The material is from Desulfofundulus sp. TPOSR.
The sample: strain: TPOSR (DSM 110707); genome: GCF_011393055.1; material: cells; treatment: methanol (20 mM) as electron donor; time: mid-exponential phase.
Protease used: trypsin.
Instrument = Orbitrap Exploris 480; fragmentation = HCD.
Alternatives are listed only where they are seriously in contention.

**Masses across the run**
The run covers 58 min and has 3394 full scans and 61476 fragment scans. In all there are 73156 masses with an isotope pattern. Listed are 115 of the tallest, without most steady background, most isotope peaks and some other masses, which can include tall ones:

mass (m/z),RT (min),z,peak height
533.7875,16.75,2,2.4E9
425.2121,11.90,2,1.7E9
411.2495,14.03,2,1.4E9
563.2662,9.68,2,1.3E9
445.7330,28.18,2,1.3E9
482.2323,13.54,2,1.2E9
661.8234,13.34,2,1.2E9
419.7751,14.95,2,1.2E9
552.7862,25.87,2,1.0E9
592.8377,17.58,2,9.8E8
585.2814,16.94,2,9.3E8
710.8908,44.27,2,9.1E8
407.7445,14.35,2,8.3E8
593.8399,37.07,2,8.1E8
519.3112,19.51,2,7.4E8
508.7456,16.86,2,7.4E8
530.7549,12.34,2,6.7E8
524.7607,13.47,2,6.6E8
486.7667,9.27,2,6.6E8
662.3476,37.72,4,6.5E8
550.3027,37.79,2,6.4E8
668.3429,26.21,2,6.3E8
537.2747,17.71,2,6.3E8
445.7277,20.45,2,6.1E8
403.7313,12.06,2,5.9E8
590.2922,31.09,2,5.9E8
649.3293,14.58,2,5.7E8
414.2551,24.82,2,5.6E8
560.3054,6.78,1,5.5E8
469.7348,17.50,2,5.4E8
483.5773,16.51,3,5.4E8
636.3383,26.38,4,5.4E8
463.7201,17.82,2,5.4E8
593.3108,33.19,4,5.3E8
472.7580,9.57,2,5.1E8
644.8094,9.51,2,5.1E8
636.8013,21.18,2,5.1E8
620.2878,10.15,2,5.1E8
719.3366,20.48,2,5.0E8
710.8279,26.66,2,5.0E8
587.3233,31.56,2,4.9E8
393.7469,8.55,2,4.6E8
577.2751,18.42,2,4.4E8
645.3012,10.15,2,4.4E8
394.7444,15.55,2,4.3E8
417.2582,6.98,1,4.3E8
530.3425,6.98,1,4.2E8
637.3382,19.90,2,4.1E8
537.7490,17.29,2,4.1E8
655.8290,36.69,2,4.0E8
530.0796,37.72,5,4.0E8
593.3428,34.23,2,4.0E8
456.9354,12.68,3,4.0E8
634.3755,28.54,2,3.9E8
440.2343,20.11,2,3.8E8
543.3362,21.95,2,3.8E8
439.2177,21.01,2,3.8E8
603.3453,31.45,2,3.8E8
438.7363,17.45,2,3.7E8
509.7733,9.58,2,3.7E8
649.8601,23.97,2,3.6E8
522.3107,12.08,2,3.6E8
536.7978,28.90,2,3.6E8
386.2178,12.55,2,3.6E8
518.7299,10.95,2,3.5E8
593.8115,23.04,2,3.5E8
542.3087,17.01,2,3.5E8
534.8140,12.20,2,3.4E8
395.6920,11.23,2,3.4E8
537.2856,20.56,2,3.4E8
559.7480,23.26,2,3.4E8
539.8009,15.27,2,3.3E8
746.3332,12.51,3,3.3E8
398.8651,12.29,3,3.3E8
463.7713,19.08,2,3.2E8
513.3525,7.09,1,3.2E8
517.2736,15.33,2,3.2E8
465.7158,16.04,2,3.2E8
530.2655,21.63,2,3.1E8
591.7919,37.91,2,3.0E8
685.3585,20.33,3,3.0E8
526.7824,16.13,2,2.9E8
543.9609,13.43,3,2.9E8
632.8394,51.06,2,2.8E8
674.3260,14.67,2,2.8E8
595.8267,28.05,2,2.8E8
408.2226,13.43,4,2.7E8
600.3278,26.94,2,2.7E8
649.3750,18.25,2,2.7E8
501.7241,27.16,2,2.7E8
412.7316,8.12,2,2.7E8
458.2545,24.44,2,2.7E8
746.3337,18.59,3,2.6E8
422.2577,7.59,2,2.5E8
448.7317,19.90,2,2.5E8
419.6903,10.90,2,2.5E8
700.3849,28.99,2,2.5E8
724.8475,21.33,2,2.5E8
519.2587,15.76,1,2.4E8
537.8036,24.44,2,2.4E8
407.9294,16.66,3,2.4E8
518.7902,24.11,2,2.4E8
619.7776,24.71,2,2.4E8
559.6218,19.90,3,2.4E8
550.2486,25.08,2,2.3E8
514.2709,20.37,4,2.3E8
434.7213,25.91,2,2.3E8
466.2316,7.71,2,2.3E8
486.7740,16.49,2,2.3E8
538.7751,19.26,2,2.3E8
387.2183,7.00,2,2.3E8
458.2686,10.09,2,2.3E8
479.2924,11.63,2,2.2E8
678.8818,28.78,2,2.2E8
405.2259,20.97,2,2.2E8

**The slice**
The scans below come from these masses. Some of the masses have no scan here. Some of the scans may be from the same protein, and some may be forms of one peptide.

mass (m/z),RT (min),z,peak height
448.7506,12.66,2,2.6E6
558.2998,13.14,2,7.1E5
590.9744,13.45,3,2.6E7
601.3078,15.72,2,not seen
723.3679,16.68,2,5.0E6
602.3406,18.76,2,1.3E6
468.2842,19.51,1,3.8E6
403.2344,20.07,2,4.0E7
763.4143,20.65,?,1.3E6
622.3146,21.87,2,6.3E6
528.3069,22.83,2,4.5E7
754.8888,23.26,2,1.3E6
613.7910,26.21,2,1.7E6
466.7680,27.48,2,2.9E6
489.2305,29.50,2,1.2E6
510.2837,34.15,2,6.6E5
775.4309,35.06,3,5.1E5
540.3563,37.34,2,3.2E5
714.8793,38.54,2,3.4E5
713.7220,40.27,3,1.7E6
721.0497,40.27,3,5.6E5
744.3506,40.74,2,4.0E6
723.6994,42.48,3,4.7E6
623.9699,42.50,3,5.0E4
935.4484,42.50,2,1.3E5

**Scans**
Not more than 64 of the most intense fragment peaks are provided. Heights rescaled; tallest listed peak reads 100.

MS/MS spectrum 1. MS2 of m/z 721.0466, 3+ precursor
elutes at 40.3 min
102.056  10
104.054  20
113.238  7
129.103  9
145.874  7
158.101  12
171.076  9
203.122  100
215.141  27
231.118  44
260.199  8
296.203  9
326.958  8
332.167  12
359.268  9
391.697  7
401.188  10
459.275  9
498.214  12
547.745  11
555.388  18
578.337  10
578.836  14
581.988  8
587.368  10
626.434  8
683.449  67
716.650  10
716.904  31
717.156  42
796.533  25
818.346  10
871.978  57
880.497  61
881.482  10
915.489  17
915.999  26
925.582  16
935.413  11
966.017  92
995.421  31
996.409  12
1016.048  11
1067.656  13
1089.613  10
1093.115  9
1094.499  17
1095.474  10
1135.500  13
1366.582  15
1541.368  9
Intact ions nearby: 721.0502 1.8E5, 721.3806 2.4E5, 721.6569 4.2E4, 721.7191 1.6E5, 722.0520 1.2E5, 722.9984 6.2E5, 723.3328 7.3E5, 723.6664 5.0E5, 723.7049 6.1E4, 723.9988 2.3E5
Best hit: MVTSPDEAAAVAAEIGAPVVIK with a sodium ion in place of a proton (+21.982 Da); the site is not settled, 90%
Labelled peaks:
m/z 102.056: immonium E
m/z 104.054: immonium M
m/z 129.103: y1-18
m/z 203.122: a2
m/z 231.118: b2
m/z 260.199: y2
m/z 332.167: b3
m/z 359.268: y3
m/z 401.188: b4-18
m/z 555.388: y5
m/z 626.434: y6
m/z 683.449: y7
m/z 796.533: y8
m/z 871.978: y18(2+)
m/z 915.489: y19(2+)
m/z 925.582: y9
m/z 966.017: y20(2+)
m/z 995.421: b10
m/z 1067.656: y11
m/z 1094.499: b11

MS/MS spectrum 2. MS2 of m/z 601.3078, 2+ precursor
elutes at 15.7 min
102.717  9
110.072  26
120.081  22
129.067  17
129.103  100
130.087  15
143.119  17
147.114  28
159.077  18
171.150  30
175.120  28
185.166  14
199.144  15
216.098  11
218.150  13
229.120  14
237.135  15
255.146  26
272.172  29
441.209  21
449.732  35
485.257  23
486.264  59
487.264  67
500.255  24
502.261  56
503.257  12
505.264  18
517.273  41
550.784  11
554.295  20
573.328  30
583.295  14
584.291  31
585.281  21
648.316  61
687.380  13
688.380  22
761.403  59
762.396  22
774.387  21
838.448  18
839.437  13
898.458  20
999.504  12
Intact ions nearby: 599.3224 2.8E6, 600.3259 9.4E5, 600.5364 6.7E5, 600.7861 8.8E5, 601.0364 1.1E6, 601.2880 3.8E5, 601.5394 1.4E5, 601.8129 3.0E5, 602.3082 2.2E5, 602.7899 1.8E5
Best hit: TTTHLMGGLDR, 99%
Labelled peaks:
m/z 110.072: immonium H
m/z 175.120: y1
m/z 441.209: b4
m/z 449.732: y8(2+)
m/z 500.255: y9(2+)
m/z 517.273: y5
m/z 550.784: y10(2+)
m/z 554.295: b5
m/z 648.316: y6
m/z 761.403: y7
m/z 898.458: y8
m/z 999.504: y9

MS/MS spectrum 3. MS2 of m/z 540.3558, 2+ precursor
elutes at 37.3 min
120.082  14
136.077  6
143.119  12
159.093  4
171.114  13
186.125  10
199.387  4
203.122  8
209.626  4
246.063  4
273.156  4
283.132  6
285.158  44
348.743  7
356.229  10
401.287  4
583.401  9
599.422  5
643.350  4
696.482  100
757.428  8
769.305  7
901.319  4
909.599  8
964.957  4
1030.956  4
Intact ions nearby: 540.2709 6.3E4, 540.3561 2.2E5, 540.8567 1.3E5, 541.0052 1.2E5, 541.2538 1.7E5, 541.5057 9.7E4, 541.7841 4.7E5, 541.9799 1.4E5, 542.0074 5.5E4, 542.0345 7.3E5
Best hit: GINVPVVIRL, 99%
Labelled peaks:
m/z 143.119: a2
m/z 171.114: b2
m/z 285.158: b3
m/z 348.743: y6(2+)
m/z 401.287: y3
m/z 599.422: y5
m/z 696.482: y6
m/z 909.599: y8

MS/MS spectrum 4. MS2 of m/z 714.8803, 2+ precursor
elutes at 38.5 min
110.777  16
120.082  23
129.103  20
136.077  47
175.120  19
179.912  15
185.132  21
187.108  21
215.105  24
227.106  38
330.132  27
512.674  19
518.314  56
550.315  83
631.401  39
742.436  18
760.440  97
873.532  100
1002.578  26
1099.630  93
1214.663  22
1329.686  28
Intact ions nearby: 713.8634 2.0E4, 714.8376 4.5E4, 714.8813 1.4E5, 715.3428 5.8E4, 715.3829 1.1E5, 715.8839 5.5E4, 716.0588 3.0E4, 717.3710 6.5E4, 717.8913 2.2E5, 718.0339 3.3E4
Best hit: VDDPELEIVLMR, 99%
Labelled peaks:
m/z 175.120: y1
m/z 187.108: a2
m/z 215.105: b2
m/z 227.106: internal PE
m/z 330.132: b3
m/z 518.314: y4
m/z 550.315: y9(2+)
m/z 631.401: y5
m/z 742.436: y6-18
m/z 760.440: y6
m/z 873.532: y7
m/z 1002.578: y8
m/z 1099.630: y9
m/z 1214.663: y10
m/z 1329.686: y11

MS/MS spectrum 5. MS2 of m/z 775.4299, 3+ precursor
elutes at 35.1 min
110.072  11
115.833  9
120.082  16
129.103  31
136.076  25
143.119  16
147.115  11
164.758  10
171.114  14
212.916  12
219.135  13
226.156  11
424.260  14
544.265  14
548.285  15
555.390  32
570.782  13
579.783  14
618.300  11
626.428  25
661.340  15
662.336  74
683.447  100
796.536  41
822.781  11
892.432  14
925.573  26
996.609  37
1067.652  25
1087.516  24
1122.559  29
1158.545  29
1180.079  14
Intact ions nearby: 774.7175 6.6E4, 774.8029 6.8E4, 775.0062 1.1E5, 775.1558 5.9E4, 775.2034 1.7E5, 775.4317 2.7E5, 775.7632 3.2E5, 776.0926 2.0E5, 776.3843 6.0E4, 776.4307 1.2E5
Compared with scan 1, the neutral mass is about 163.15 Da heavier. Shared peaks include that scan's y5, y6, y7, y8, y9 and y11. Shifted by that mass: scan 1's b10 to 1158.545 (b12 here).
Best hit: GKMVTSPDEAAAVAAEIGAPVVIK, 90%
Labelled peaks:
m/z 129.103: y1-18
m/z 143.119: internal AV-28
m/z 147.115: y1
m/z 171.114: internal AV
m/z 544.265: b11(2+)
m/z 555.390: y5
m/z 570.782: b12-18(2+)
m/z 579.783: b12(2+)
m/z 626.428: y6
m/z 683.447: y7
m/z 796.536: y8
m/z 925.573: y9
m/z 996.609: y10
m/z 1067.652: y11
m/z 1087.516: b11
m/z 1158.545: b12

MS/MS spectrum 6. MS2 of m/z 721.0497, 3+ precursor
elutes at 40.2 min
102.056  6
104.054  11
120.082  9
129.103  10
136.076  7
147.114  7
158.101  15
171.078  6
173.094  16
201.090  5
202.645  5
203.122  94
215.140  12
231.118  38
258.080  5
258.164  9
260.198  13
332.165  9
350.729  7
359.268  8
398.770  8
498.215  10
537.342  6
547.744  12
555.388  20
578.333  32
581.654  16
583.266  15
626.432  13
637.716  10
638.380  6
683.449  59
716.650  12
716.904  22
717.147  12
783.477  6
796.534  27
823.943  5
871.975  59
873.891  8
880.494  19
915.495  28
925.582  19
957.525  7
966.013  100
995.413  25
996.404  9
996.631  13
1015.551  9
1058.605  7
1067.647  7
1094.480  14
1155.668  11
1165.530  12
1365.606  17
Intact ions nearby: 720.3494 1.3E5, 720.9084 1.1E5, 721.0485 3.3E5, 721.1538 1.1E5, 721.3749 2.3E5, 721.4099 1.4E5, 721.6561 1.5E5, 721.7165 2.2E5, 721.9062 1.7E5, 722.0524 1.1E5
Same precursor as scan 1 and at about the same time. Recurring here: scan 1's y6, y7, y8, y9, y11, y18(2+), y19(2+) and y20(2+).
Best hit: MVTSPDEAAAVAAEIGAPVVIK with a sodium ion in place of a proton (+21.982 Da); the site is not settled, 90%
Labelled peaks:
m/z 102.056: immonium E
m/z 104.054: immonium M
m/z 129.103: y1-18
m/z 147.114: y1
m/z 173.094: internal EA-28
m/z 201.090: internal EA
m/z 203.122: a2
m/z 231.118: b2
m/z 260.198: y2
m/z 332.165: b3
m/z 359.268: y3
m/z 398.770: y8(2+)
m/z 555.388: y5
m/z 626.432: y6
m/z 683.449: y7
m/z 796.534: y8
m/z 871.975: y18(2+)
m/z 915.495: y19(2+)
m/z 925.582: y9
m/z 966.013: y20(2+)
m/z 995.413: b10
m/z 1015.551: y21(2+)
m/z 1067.647: y11
m/z 1094.480: b11
m/z 1165.530: b12
m/z 1365.606: b14

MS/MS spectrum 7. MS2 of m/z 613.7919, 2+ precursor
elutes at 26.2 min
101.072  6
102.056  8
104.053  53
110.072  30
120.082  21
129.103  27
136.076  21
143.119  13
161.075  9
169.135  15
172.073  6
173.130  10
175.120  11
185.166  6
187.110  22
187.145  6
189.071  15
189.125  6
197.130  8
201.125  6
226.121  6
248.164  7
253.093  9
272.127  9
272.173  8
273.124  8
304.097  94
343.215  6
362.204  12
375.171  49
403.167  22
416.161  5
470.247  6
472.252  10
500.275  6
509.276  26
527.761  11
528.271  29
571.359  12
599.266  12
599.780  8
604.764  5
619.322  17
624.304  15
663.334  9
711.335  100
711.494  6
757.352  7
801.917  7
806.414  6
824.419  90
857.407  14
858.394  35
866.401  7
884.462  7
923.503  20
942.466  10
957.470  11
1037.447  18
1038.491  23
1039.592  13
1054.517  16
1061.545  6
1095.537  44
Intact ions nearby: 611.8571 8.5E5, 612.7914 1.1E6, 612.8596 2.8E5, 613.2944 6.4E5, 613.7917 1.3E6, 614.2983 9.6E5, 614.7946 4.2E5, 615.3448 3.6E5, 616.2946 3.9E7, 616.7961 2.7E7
Best hit: MGDVISDFNTK, 99%
Labelled peaks:
m/z 104.053: immonium M
m/z 120.082: immonium F
m/z 129.103: y1-18
m/z 161.075: a2
m/z 173.130: internal IS-28
m/z 189.071: b2
m/z 201.125: internal IS
m/z 248.164: y2
m/z 272.127: internal GDV
m/z 304.097: b3
m/z 362.204: y3
m/z 375.171: a4
m/z 403.167: b4
m/z 509.276: y4
m/z 624.304: y5
m/z 711.335: y6
m/z 806.414: y7-18
m/z 824.419: y7
m/z 1095.537: y10

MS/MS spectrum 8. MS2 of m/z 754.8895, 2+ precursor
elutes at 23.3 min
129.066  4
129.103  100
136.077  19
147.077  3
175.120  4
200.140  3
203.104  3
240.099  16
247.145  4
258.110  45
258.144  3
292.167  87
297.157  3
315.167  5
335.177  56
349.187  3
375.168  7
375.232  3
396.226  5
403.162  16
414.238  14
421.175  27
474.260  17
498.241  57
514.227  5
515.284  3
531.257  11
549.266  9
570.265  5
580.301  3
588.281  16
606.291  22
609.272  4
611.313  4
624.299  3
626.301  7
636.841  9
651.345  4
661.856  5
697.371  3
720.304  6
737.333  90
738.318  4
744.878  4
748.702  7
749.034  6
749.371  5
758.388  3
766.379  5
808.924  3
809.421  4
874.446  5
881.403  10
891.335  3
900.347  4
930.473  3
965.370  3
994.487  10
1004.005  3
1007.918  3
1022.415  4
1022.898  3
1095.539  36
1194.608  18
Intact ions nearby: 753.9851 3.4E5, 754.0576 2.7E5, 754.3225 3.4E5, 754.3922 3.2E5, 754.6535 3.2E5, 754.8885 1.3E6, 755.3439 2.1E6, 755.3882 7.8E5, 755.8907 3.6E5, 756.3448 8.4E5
Best hit: DAKVTIDDEALYR, 99%
Labelled peaks:
m/z 136.077: immonium Y
m/z 175.120: y1
m/z 297.157: b3-18
m/z 315.167: b3
m/z 396.226: b4-18
m/z 414.238: b4
m/z 515.284: b5
m/z 651.345: y5
m/z 661.856: y11(2+)
m/z 697.371: y12(2+)
m/z 766.379: y6
m/z 881.403: y7
m/z 994.487: y8
m/z 1095.539: y9
m/z 1194.608: y10

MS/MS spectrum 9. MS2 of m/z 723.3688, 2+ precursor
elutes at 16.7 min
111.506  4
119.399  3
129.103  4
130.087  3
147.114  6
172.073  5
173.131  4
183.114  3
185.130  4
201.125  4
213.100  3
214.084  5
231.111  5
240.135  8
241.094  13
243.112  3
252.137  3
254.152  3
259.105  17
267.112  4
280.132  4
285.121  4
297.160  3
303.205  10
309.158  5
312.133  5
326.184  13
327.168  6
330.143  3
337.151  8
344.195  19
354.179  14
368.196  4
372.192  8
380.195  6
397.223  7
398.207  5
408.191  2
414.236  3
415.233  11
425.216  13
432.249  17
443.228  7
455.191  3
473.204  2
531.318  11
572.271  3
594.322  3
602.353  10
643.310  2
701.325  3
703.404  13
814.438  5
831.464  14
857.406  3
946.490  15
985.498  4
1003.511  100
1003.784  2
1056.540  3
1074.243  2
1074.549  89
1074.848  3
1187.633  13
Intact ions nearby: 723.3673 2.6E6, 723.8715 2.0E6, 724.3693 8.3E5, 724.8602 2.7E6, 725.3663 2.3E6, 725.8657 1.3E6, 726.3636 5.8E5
Best hit: GGGSLAGDQTAVEGVK, 99%
Labelled peaks:
m/z 129.103: y1-18
m/z 130.087: y1-17
m/z 147.114: y1
m/z 172.073: b3
m/z 173.131: internal SL-28
m/z 183.114: internal SL-18
m/z 185.130: internal LA
m/z 201.125: internal SL
m/z 231.111: a4
m/z 241.094: b4-18
m/z 259.105: b4
m/z 303.205: y3
m/z 344.195: a5
m/z 354.179: b5-18
m/z 372.192: b5
m/z 414.236: y4-18
m/z 415.233: a6
m/z 425.216: b6-18
m/z 432.249: y4
m/z 443.228: b6
m/z 531.318: y5
m/z 594.322: y12(2+)
m/z 602.353: y6
m/z 703.404: y7
m/z 814.438: y8-17
m/z 831.464: y8
m/z 946.490: y9
m/z 985.498: y10-18
m/z 1003.511: y10
m/z 1056.540: y11-18
m/z 1074.549: y11
m/z 1187.633: y12

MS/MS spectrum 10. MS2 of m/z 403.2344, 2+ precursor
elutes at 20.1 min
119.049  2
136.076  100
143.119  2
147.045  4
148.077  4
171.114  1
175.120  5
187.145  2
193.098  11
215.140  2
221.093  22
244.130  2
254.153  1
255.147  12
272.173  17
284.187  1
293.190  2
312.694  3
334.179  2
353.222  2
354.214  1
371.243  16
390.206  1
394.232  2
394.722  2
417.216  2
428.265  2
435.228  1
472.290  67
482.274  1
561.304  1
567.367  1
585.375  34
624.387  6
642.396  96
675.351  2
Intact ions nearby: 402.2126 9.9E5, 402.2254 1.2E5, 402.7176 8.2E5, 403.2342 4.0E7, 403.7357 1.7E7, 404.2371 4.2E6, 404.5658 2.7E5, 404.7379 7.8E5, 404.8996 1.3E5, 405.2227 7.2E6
Best hit: YGLTVPR, 99%
Labelled peaks:
m/z 136.076: immonium Y
m/z 143.119: internal GL-28
m/z 171.114: internal GL
m/z 175.120: y1
m/z 187.145: internal LT-28
m/z 193.098: a2
m/z 215.140: internal LT
m/z 221.093: b2
m/z 255.147: y2-17
m/z 272.173: y2
m/z 284.187: y5-18(2+)
m/z 293.190: y5(2+)
m/z 312.694: y6-18(2+)
m/z 334.179: b3
m/z 354.214: y3-17
m/z 371.243: y3
m/z 394.232: precursor-18(2+)
m/z 394.722: precursor-17(2+)
m/z 417.216: b4-18
m/z 435.228: b4
m/z 472.290: y4
m/z 567.367: y5-18
m/z 585.375: y5
m/z 624.387: y6-18
m/z 642.396: y6

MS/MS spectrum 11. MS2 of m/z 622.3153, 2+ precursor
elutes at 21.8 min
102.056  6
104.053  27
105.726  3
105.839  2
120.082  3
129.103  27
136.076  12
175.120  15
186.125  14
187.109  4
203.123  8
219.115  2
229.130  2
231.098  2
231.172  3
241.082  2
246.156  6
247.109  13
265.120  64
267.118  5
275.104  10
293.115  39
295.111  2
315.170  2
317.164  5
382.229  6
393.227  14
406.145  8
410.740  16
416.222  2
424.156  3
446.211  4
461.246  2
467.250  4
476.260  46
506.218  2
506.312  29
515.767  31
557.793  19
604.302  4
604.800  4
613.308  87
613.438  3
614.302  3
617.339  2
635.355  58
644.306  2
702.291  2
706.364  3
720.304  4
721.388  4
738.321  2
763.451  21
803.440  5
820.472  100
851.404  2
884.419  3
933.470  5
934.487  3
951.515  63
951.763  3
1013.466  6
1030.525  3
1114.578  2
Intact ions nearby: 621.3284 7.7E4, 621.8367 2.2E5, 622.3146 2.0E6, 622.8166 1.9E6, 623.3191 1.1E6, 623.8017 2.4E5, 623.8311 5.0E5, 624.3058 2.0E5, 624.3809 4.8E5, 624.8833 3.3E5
Best hit: EYMGKELFAR, 99%
Labelled peaks:
m/z 102.056: a1
m/z 104.053: immonium M
m/z 120.082: immonium F
m/z 136.076: immonium Y
m/z 175.120: y1
m/z 186.125: internal GK
m/z 219.115: internal FA
m/z 229.130: y2-17
m/z 246.156: y2
m/z 265.120: a2
m/z 267.118: internal YM-28
m/z 275.104: b2-18
m/z 293.115: b2
m/z 295.111: internal YM
m/z 315.170: internal GKE
m/z 317.164: internal MGK
m/z 382.229: y6(2+)
m/z 393.227: y3
m/z 406.145: b3-18
m/z 410.740: y7(2+)
m/z 424.156: b3
m/z 446.211: internal MGKE
m/z 461.246: internal ELFA
m/z 467.250: y8-18(2+)
m/z 476.260: y8(2+)
m/z 506.312: y4
m/z 557.793: y9(2+)
m/z 613.308: precursor-18(2+)
m/z 617.339: y5-18
m/z 635.355: y5
m/z 720.304: b6-18
m/z 738.321: b6
m/z 763.451: y6
m/z 803.440: y7-17
m/z 820.472: y7
m/z 851.404: b7
m/z 934.487: y8-17
m/z 951.515: y8
m/z 1114.578: y9

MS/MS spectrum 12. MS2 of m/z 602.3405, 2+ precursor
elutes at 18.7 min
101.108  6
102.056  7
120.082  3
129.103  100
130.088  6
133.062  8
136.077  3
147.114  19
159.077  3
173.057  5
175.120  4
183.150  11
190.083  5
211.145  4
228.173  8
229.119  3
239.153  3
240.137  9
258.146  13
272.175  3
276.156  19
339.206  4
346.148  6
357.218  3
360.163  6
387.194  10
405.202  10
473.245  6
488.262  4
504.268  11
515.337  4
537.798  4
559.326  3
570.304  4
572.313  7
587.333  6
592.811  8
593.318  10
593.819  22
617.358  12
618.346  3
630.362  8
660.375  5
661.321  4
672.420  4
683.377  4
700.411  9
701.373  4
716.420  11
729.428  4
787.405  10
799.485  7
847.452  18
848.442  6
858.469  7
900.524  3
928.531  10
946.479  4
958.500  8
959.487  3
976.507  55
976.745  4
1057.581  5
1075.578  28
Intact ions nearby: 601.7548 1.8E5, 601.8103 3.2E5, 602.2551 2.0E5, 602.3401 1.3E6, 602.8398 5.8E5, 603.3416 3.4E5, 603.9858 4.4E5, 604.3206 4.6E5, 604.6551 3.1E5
Best hit: KVEMVLVEEK, 99%
Labelled peaks:
m/z 101.108: a1
m/z 102.056: immonium E
m/z 129.103: y1-18
m/z 130.088: y1-17
m/z 147.114: y1
m/z 211.145: b2-17
m/z 228.173: b2
m/z 229.119: internal VE
m/z 258.146: y2-18
m/z 276.156: y2
m/z 339.206: b3-18
m/z 357.218: b3
m/z 360.163: internal VEM
m/z 387.194: y3-18
m/z 405.202: y3
m/z 473.245: internal EMVL
m/z 488.262: b4
m/z 504.268: y4
m/z 570.304: b5-17
m/z 587.333: b5
m/z 593.819: precursor-17(2+)
m/z 617.358: y5
m/z 672.420: a6
m/z 683.377: b6-17
m/z 700.411: b6
m/z 716.420: y6
m/z 799.485: b7
m/z 847.452: y7
m/z 928.531: b8
m/z 958.500: y8-18
m/z 959.487: y8-17
m/z 976.507: y8
m/z 1057.581: b9
m/z 1075.578: y9

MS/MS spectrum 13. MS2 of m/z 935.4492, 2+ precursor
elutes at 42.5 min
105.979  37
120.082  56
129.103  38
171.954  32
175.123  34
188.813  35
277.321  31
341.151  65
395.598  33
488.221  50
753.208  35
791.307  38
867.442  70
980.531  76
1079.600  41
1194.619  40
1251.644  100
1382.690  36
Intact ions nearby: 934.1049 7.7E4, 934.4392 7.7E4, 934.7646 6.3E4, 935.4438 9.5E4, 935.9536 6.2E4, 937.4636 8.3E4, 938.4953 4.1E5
Best hit: PENFMGDVISDFNTKR, 90%
Labelled peaks:
m/z 120.082: immonium F
m/z 175.123: y1
m/z 341.151: b3
m/z 488.221: b4
m/z 791.307: b7
m/z 867.442: y7
m/z 980.531: y8
m/z 1079.600: y9
m/z 1194.619: y10
m/z 1251.644: y11
m/z 1382.690: y12

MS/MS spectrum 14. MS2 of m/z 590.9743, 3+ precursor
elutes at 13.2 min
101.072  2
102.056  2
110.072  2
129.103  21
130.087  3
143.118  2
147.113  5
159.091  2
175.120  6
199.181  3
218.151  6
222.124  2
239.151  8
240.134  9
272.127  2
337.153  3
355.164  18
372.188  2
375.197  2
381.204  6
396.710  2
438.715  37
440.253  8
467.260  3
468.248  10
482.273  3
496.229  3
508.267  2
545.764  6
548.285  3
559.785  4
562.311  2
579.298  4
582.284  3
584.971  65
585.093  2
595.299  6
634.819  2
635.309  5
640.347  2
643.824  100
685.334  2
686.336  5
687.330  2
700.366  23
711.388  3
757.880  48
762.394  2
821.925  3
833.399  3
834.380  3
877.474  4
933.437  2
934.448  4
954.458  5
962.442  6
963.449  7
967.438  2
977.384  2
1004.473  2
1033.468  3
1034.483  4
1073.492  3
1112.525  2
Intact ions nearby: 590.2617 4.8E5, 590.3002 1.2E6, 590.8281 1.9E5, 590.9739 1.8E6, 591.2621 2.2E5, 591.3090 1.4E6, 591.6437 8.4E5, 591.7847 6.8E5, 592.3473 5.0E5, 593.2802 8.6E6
Best hit: QKDLPVVDDRTEAER, 99%
Labelled peaks:
m/z 101.072: a1
m/z 102.056: immonium E
m/z 175.120: y1
m/z 239.151: b2-18
m/z 240.134: b2-17
m/z 355.164: b3-17
m/z 372.188: b3
m/z 375.197: y3
m/z 381.204: y6(2+)
m/z 438.715: y7(2+)
m/z 467.260: b4-18
m/z 468.248: b4-17
m/z 496.229: y8(2+)
m/z 545.764: y9(2+)
m/z 548.285: y14(3+)
m/z 584.971: precursor-18(3+)
m/z 595.299: y10(2+)
m/z 634.819: y11-18(2+)
m/z 635.309: y11-17(2+)
m/z 643.824: y11(2+)
m/z 700.366: y12(2+)
m/z 757.880: y13(2+)
m/z 821.925: y14(2+)
m/z 877.474: b8-18
m/z 1073.492: y9-17

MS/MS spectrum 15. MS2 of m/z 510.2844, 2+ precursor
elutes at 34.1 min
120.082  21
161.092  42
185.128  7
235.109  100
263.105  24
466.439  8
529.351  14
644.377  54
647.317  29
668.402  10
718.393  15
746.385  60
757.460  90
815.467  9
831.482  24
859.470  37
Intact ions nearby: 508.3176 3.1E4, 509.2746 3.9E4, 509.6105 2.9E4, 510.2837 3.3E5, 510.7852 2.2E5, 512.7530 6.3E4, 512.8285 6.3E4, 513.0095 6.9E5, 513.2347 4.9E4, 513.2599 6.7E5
Best hit: DFIDRVIAA, 99%
Labelled peaks:
m/z 120.082: immonium F
m/z 161.092: y2
m/z 185.128: internal IA
m/z 235.109: a2
m/z 263.105: b2
m/z 529.351: y5
m/z 644.377: y6
m/z 647.317: b5
m/z 718.393: a6
m/z 746.385: b6
m/z 757.460: y7
m/z 831.482: a7
m/z 859.470: b7

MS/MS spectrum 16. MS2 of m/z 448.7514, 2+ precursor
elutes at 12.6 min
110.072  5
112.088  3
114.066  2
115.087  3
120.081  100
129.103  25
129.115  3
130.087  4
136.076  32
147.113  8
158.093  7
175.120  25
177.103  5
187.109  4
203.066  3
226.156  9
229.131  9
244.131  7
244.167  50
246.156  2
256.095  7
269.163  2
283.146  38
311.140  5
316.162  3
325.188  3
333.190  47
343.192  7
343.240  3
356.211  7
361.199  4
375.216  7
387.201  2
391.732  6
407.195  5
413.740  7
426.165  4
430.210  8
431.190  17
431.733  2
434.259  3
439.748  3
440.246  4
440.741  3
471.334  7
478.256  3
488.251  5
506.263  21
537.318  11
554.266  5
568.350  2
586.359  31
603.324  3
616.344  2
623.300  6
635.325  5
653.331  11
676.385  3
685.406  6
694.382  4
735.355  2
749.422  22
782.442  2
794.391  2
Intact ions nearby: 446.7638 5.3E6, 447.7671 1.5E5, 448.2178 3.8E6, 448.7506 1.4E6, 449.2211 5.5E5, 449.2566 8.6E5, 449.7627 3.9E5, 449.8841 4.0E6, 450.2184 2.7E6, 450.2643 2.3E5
Best hit: FYDKVPK, 99%
Labelled peaks:
m/z 120.081: immonium F
m/z 129.103: y1-18
m/z 130.087: y1-17
m/z 136.076: immonium Y
m/z 147.113: y1
m/z 226.156: y2-18
m/z 244.131: internal DK
m/z 244.167: y2
m/z 283.146: a2
m/z 311.140: b2
m/z 343.240: y3
m/z 375.216: y6(2+)
m/z 407.195: internal YDK
m/z 426.165: b3
m/z 439.748: precursor-18(2+)
m/z 471.334: y4
m/z 506.263: internal YDKV
m/z 554.266: b4
m/z 568.350: y5-18
m/z 586.359: y5
m/z 635.325: b5-18
m/z 653.331: b5
m/z 749.422: y6

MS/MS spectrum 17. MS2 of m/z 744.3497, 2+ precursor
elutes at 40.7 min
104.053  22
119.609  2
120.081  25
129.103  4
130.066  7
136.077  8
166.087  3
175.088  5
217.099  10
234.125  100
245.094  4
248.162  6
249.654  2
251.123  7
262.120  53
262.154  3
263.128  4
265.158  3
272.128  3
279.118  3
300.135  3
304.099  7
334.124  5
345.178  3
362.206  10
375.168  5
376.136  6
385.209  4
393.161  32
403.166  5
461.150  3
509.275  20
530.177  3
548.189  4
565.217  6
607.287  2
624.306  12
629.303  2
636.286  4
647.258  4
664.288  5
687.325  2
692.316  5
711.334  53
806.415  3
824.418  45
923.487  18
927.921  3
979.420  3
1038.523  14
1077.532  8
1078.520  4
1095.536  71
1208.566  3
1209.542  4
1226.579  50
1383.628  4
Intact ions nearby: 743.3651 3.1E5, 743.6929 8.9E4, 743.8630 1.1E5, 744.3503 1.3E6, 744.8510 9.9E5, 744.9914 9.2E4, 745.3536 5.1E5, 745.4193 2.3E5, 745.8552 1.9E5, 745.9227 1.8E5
Against scan 7, the neutral mass is about 261.12 Da heavier. Recurring here: that scan's y2, y3, y4, y5, y6, y7 and y10. Shifted by that mass: that scan's b3 to 565.217 (b5 here), b4 to 664.288 (b6 here).
Best hit: NFMGDVISDFNTK, 99%
Labelled peaks:
m/z 104.053: immonium M
m/z 120.081: immonium F
m/z 129.103: y1-18
m/z 234.125: a2
m/z 245.094: b2-17
m/z 248.162: y2
m/z 251.123: internal FM-28
m/z 262.120: b2
m/z 272.128: internal GDV
m/z 279.118: internal FM
m/z 304.099: internal MGD
m/z 345.178: y3-17
m/z 362.206: y3
m/z 376.136: b3-17
m/z 385.209: internal GDVI
m/z 393.161: b3
m/z 403.166: internal MGDV
m/z 509.275: y4
m/z 548.189: b5-17
m/z 565.217: b5
m/z 624.306: y5
m/z 636.286: a6
m/z 647.258: b6-17
m/z 664.288: b6
m/z 687.325: y12(2+)
m/z 711.334: y6
m/z 806.415: y7-18
m/z 824.418: y7
m/z 923.487: y8
m/z 979.420: b9
m/z 1038.523: y9
m/z 1077.532: y10-18
m/z 1078.520: y10-17
m/z 1095.536: y10
m/z 1208.566: y11-18
m/z 1209.542: y11-17
m/z 1226.579: y11

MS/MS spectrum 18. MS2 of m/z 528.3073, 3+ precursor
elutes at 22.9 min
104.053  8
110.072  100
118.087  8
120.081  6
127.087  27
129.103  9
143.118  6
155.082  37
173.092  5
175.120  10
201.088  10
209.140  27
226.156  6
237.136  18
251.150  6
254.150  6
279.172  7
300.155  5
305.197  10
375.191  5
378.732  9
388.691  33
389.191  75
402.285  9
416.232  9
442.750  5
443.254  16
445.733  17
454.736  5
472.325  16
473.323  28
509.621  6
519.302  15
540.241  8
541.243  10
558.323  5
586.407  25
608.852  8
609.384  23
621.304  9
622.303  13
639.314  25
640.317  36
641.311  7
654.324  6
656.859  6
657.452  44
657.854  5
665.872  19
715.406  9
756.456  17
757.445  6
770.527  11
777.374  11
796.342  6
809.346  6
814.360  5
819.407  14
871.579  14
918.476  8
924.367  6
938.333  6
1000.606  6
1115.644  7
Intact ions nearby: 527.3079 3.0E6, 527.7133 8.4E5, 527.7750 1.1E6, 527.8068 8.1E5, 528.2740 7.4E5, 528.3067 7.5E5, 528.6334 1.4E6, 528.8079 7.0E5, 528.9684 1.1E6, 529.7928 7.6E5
Best hit: GPVNTNETIALAVKR, 99%
Labelled peaks:
m/z 127.087: a2
m/z 155.082: b2
m/z 175.120: y1
m/z 226.156: a3
m/z 254.150: b3
m/z 402.285: y3
m/z 473.323: y4
m/z 586.407: y5
m/z 656.859: y12-17(2+)
m/z 657.452: y6
m/z 770.527: y7
m/z 796.342: b8-17
m/z 871.579: y8
Apparently also in the isolation window: EAVFHAILR [z=2] - b2 201.088, b3 300.155, y4 472.325, y5 609.384, y6 756.456

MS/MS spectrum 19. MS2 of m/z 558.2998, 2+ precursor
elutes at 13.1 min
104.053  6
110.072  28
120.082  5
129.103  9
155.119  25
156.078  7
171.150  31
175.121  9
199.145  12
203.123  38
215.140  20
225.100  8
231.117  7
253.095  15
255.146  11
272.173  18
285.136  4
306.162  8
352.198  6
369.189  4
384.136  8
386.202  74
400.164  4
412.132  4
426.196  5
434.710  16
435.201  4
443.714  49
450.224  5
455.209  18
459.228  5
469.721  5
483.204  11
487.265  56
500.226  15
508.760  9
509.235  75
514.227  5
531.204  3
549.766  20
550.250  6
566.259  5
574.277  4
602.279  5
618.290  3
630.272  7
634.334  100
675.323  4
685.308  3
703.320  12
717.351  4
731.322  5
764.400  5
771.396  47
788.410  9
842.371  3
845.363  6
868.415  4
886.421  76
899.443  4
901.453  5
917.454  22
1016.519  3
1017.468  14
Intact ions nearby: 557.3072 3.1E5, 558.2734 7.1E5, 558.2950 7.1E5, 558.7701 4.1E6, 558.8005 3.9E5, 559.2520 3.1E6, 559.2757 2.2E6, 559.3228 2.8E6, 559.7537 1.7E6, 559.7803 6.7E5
Best hit: VVEGEHLHPV, 60%; or something else, 40%
Labelled peaks:
m/z 110.072: immonium H
m/z 171.150: a2
m/z 199.145: b2
m/z 215.140: y2
m/z 352.198: y3
m/z 450.224: y8-18(2+)
m/z 459.228: y8(2+)
m/z 508.760: y9(2+)
m/z 764.400: b7
m/z 788.410: y7
m/z 899.443: y8-18
m/z 901.453: b8
m/z 917.454: y8
m/z 1016.519: y9

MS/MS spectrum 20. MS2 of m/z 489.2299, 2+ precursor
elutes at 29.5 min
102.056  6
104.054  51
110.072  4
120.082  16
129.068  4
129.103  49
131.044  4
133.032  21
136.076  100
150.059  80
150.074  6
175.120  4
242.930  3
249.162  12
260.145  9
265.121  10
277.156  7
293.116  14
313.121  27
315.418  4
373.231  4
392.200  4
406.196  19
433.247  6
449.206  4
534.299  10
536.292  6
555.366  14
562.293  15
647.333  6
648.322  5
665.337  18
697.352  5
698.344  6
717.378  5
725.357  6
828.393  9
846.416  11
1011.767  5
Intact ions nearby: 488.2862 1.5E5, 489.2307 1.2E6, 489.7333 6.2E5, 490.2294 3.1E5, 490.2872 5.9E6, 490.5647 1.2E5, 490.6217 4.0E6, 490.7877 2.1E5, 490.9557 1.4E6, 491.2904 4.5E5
Best hit: MKLYEYM, 99%
Labelled peaks:
m/z 102.056: immonium E
m/z 104.054: immonium M
m/z 136.076: immonium Y
m/z 150.059: y1
m/z 249.162: internal LY-28
m/z 260.145: b2
m/z 265.121: internal YE-28
m/z 277.156: internal LY
m/z 293.116: internal YE
m/z 313.121: y2
m/z 373.231: b3
m/z 406.196: b6-17(2+)
m/z 534.299: internal KLYE
m/z 536.292: b4
m/z 647.333: b5-18
m/z 648.322: b5-17
m/z 665.337: b5
m/z 828.393: b6
m/z 846.416: y6

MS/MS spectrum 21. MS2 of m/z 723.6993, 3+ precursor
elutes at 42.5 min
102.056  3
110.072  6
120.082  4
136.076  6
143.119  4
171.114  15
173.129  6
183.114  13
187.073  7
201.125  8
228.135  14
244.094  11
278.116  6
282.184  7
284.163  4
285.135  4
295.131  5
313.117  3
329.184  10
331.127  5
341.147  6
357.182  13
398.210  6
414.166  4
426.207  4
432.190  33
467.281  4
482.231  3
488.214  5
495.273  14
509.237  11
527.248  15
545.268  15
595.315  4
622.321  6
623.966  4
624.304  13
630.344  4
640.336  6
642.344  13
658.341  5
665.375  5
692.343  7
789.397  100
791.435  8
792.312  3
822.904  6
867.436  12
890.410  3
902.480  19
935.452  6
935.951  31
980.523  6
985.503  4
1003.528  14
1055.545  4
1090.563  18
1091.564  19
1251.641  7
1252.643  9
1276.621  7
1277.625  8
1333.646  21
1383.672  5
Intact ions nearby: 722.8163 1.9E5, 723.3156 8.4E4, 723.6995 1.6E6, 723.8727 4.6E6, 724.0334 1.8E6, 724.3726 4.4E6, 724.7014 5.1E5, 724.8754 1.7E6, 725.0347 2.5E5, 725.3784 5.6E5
Against scan 13, the neutral mass is about 299.19 Da heavier. The two peak together, so the shorter may have broken off the longer in the ion source. Recurring here: scan 13's y7, y8 and y11. Shifted by that mass: scan 13's b3 to 640.336 (b6 here).
Best hit: VTVPENFMGDVISDFNTKR, 90%
Labelled peaks:
m/z 102.056: immonium E
m/z 120.082: immonium F
m/z 173.129: a2
m/z 183.114: b2-18
m/z 201.125: b2
m/z 282.184: b3-18
m/z 622.321: b6-18
m/z 623.966: y16(3+)
m/z 640.336: b6
m/z 665.375: y5
m/z 867.436: y7
m/z 935.452: y16(2+)
m/z 980.523: y8
m/z 1251.641: y11
m/z 1252.643: y11 13C

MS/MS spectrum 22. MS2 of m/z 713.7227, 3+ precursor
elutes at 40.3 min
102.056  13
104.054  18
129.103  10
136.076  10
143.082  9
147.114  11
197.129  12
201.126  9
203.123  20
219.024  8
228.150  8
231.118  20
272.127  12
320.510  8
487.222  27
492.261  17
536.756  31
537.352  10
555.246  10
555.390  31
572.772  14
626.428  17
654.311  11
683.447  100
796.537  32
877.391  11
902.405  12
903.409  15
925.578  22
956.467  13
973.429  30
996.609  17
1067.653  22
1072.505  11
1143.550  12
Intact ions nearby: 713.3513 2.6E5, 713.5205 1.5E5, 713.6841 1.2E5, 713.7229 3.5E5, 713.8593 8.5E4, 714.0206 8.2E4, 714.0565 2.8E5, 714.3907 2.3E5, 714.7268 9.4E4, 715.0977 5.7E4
Compared with scan 1, this peptide measures about 21.97 Da lighter. Recurring here: that scan's b2, y5, y6, y7, y8, y9 and y11. Moved by the same mass: that scan's b10 to 973.429, b11 to 1072.505.
Best hit: MVTSPDEAAAVAAEIGAPVVIK, 99%
Labelled peaks:
m/z 102.056: immonium E
m/z 104.054: immonium M
m/z 129.103: y1-18
m/z 143.082: internal AA
m/z 147.114: y1
m/z 197.129: internal PV
m/z 201.126: internal VT
m/z 203.123: a2
m/z 231.118: b2
m/z 272.127: internal EAA
m/z 555.246: internal PDEAAA
m/z 555.390: y5
m/z 626.428: y6
m/z 683.447: y7
m/z 796.537: y8
m/z 902.405: b9
m/z 925.578: y9
m/z 973.429: b10
m/z 996.609: y10
m/z 1067.653: y11
m/z 1072.505: b11
m/z 1143.550: b12

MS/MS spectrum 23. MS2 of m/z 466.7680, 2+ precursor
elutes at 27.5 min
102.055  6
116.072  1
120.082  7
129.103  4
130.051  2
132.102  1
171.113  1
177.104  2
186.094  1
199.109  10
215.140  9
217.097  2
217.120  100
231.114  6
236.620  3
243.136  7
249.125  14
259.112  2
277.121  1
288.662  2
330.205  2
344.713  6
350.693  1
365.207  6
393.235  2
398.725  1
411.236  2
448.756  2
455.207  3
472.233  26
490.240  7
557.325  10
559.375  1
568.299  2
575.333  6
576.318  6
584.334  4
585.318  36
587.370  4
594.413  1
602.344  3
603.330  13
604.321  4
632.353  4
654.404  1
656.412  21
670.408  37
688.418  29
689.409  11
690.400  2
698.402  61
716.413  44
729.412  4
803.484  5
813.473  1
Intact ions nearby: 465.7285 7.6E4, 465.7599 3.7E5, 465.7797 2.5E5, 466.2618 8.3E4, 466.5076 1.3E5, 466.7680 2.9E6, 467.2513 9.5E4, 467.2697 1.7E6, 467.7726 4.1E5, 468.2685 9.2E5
Best hit: EFGRLLPT, 99%
Labelled peaks:
m/z 102.055: a1
m/z 120.082: immonium F
m/z 199.109: y2-18
m/z 217.120: y2
m/z 236.620: b4-18(2+)
m/z 249.125: a2
m/z 259.112: b2-18
m/z 277.121: b2
m/z 330.205: y3
m/z 393.235: y7-18(2+)
m/z 398.725: b7-17(2+)
m/z 472.233: b4-18
m/z 490.240: b4
m/z 575.333: a5
m/z 585.318: b5-18
m/z 603.330: b5
m/z 656.412: y6
m/z 688.418: a6
m/z 698.402: b6-18
m/z 716.413: b6
m/z 803.484: y7
m/z 813.473: b7

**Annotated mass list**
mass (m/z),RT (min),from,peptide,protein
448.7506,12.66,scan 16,FYDKVPK,DctP family TRAP transporter solute-binding subunit (A0A6N7IM54)
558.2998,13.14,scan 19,VVEGEHLHPV (uncertain),"DctP family TRAP transporter solute-binding subunit (A0A6N7IM54), if the peptide is right"
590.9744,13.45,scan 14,QKDLPVVDDRTEAER,sucC
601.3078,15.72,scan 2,TTTHLMGGLDR,Pyruvate kinase C-terminal domain-containing protein (A0A1M6EZQ3)
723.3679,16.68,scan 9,GGGSLAGDQTAVEGVK,DctP family TRAP transporter solute-binding subunit (A0A6N7IM54)
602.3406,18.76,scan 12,KVEMVLVEEK,sucC
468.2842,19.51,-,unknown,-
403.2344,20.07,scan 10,YGLTVPR,sucC
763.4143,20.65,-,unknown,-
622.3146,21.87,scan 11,EYMGKELFAR,sucC
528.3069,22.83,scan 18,GPVNTNETIALAVKR,Pyruvate kinase C-terminal domain-containing protein (A0A1M6EZQ3)
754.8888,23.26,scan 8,DAKVTIDDEALYR,sucC
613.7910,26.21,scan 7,MGDVISDFNTK,Elongation factor G (A0A1M6DGA6)
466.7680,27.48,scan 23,EFGRLLPT,sucC
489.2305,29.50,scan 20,MKLYEYM,sucC
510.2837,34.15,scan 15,DFIDRVIAA,DctP family TRAP transporter solute-binding subunit (A0A6N7IM54)
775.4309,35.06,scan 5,GKMVTSPDEAAAVAAEIGAPVVIK,sucC
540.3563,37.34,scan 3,GINVPVVIRL,sucC
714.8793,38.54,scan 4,VDDPELEIVLMR,hisG
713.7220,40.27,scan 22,MVTSPDEAAAVAAEIGAPVVIK,sucC
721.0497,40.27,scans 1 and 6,MVTSPDEAAAVAAEIGAPVVIK with a sodium ion in place of a proton (+21.982 Da); the site is not settled,sucC
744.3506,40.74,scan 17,NFMGDVISDFNTK,Elongation factor G (A0A1M6DGA6)
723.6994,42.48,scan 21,VTVPENFMGDVISDFNTKR,Elongation factor G (A0A1M6DGA6)
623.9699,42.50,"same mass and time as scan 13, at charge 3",PENFMGDVISDFNTKR,Elongation factor G (A0A1M6DGA6)
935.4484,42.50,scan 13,PENFMGDVISDFNTKR,Elongation factor G (A0A1M6DGA6)

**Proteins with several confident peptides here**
- Scans 1, 3, 5, 6, 8, 10, 11, 12, 14, 20, 22 and 23: 10 peptides of Succinate--CoA ligase [ADP-forming] subunit beta (sucC, A0A1M6BK30, Desulfofundulus thermosubterraneus). These scans cover residues 1-45, 84-93, 165-172, 201-228 and 324-333 of its 371 residues.
- Scans 2 and 18: 2 peptides of Pyruvate kinase C-terminal domain-containing protein (SAMN02745219_01340, A0A1M6EZQ3, Desulfofundulus thermosubterraneus). These scans cover residues 7-21 and 84-94 of its 181 residues.
- Scans 7, 13, 17 and 21: 4 peptides of Elongation factor G (SAMN02745219_00901, A0A1M6DGA6, Desulfofundulus thermosubterraneus). These scans cover residues 584-602 of its 673 residues.
- Scans 9, 15 and 16: 3 peptides of DctP family TRAP transporter solute-binding subunit (GFC01_00345, A0A6N7IM54, Desulfofundulus thermobenzoicus). These scans cover residues 98-113 and 347-362 of its 364 residues. Scan 19 may belong here too.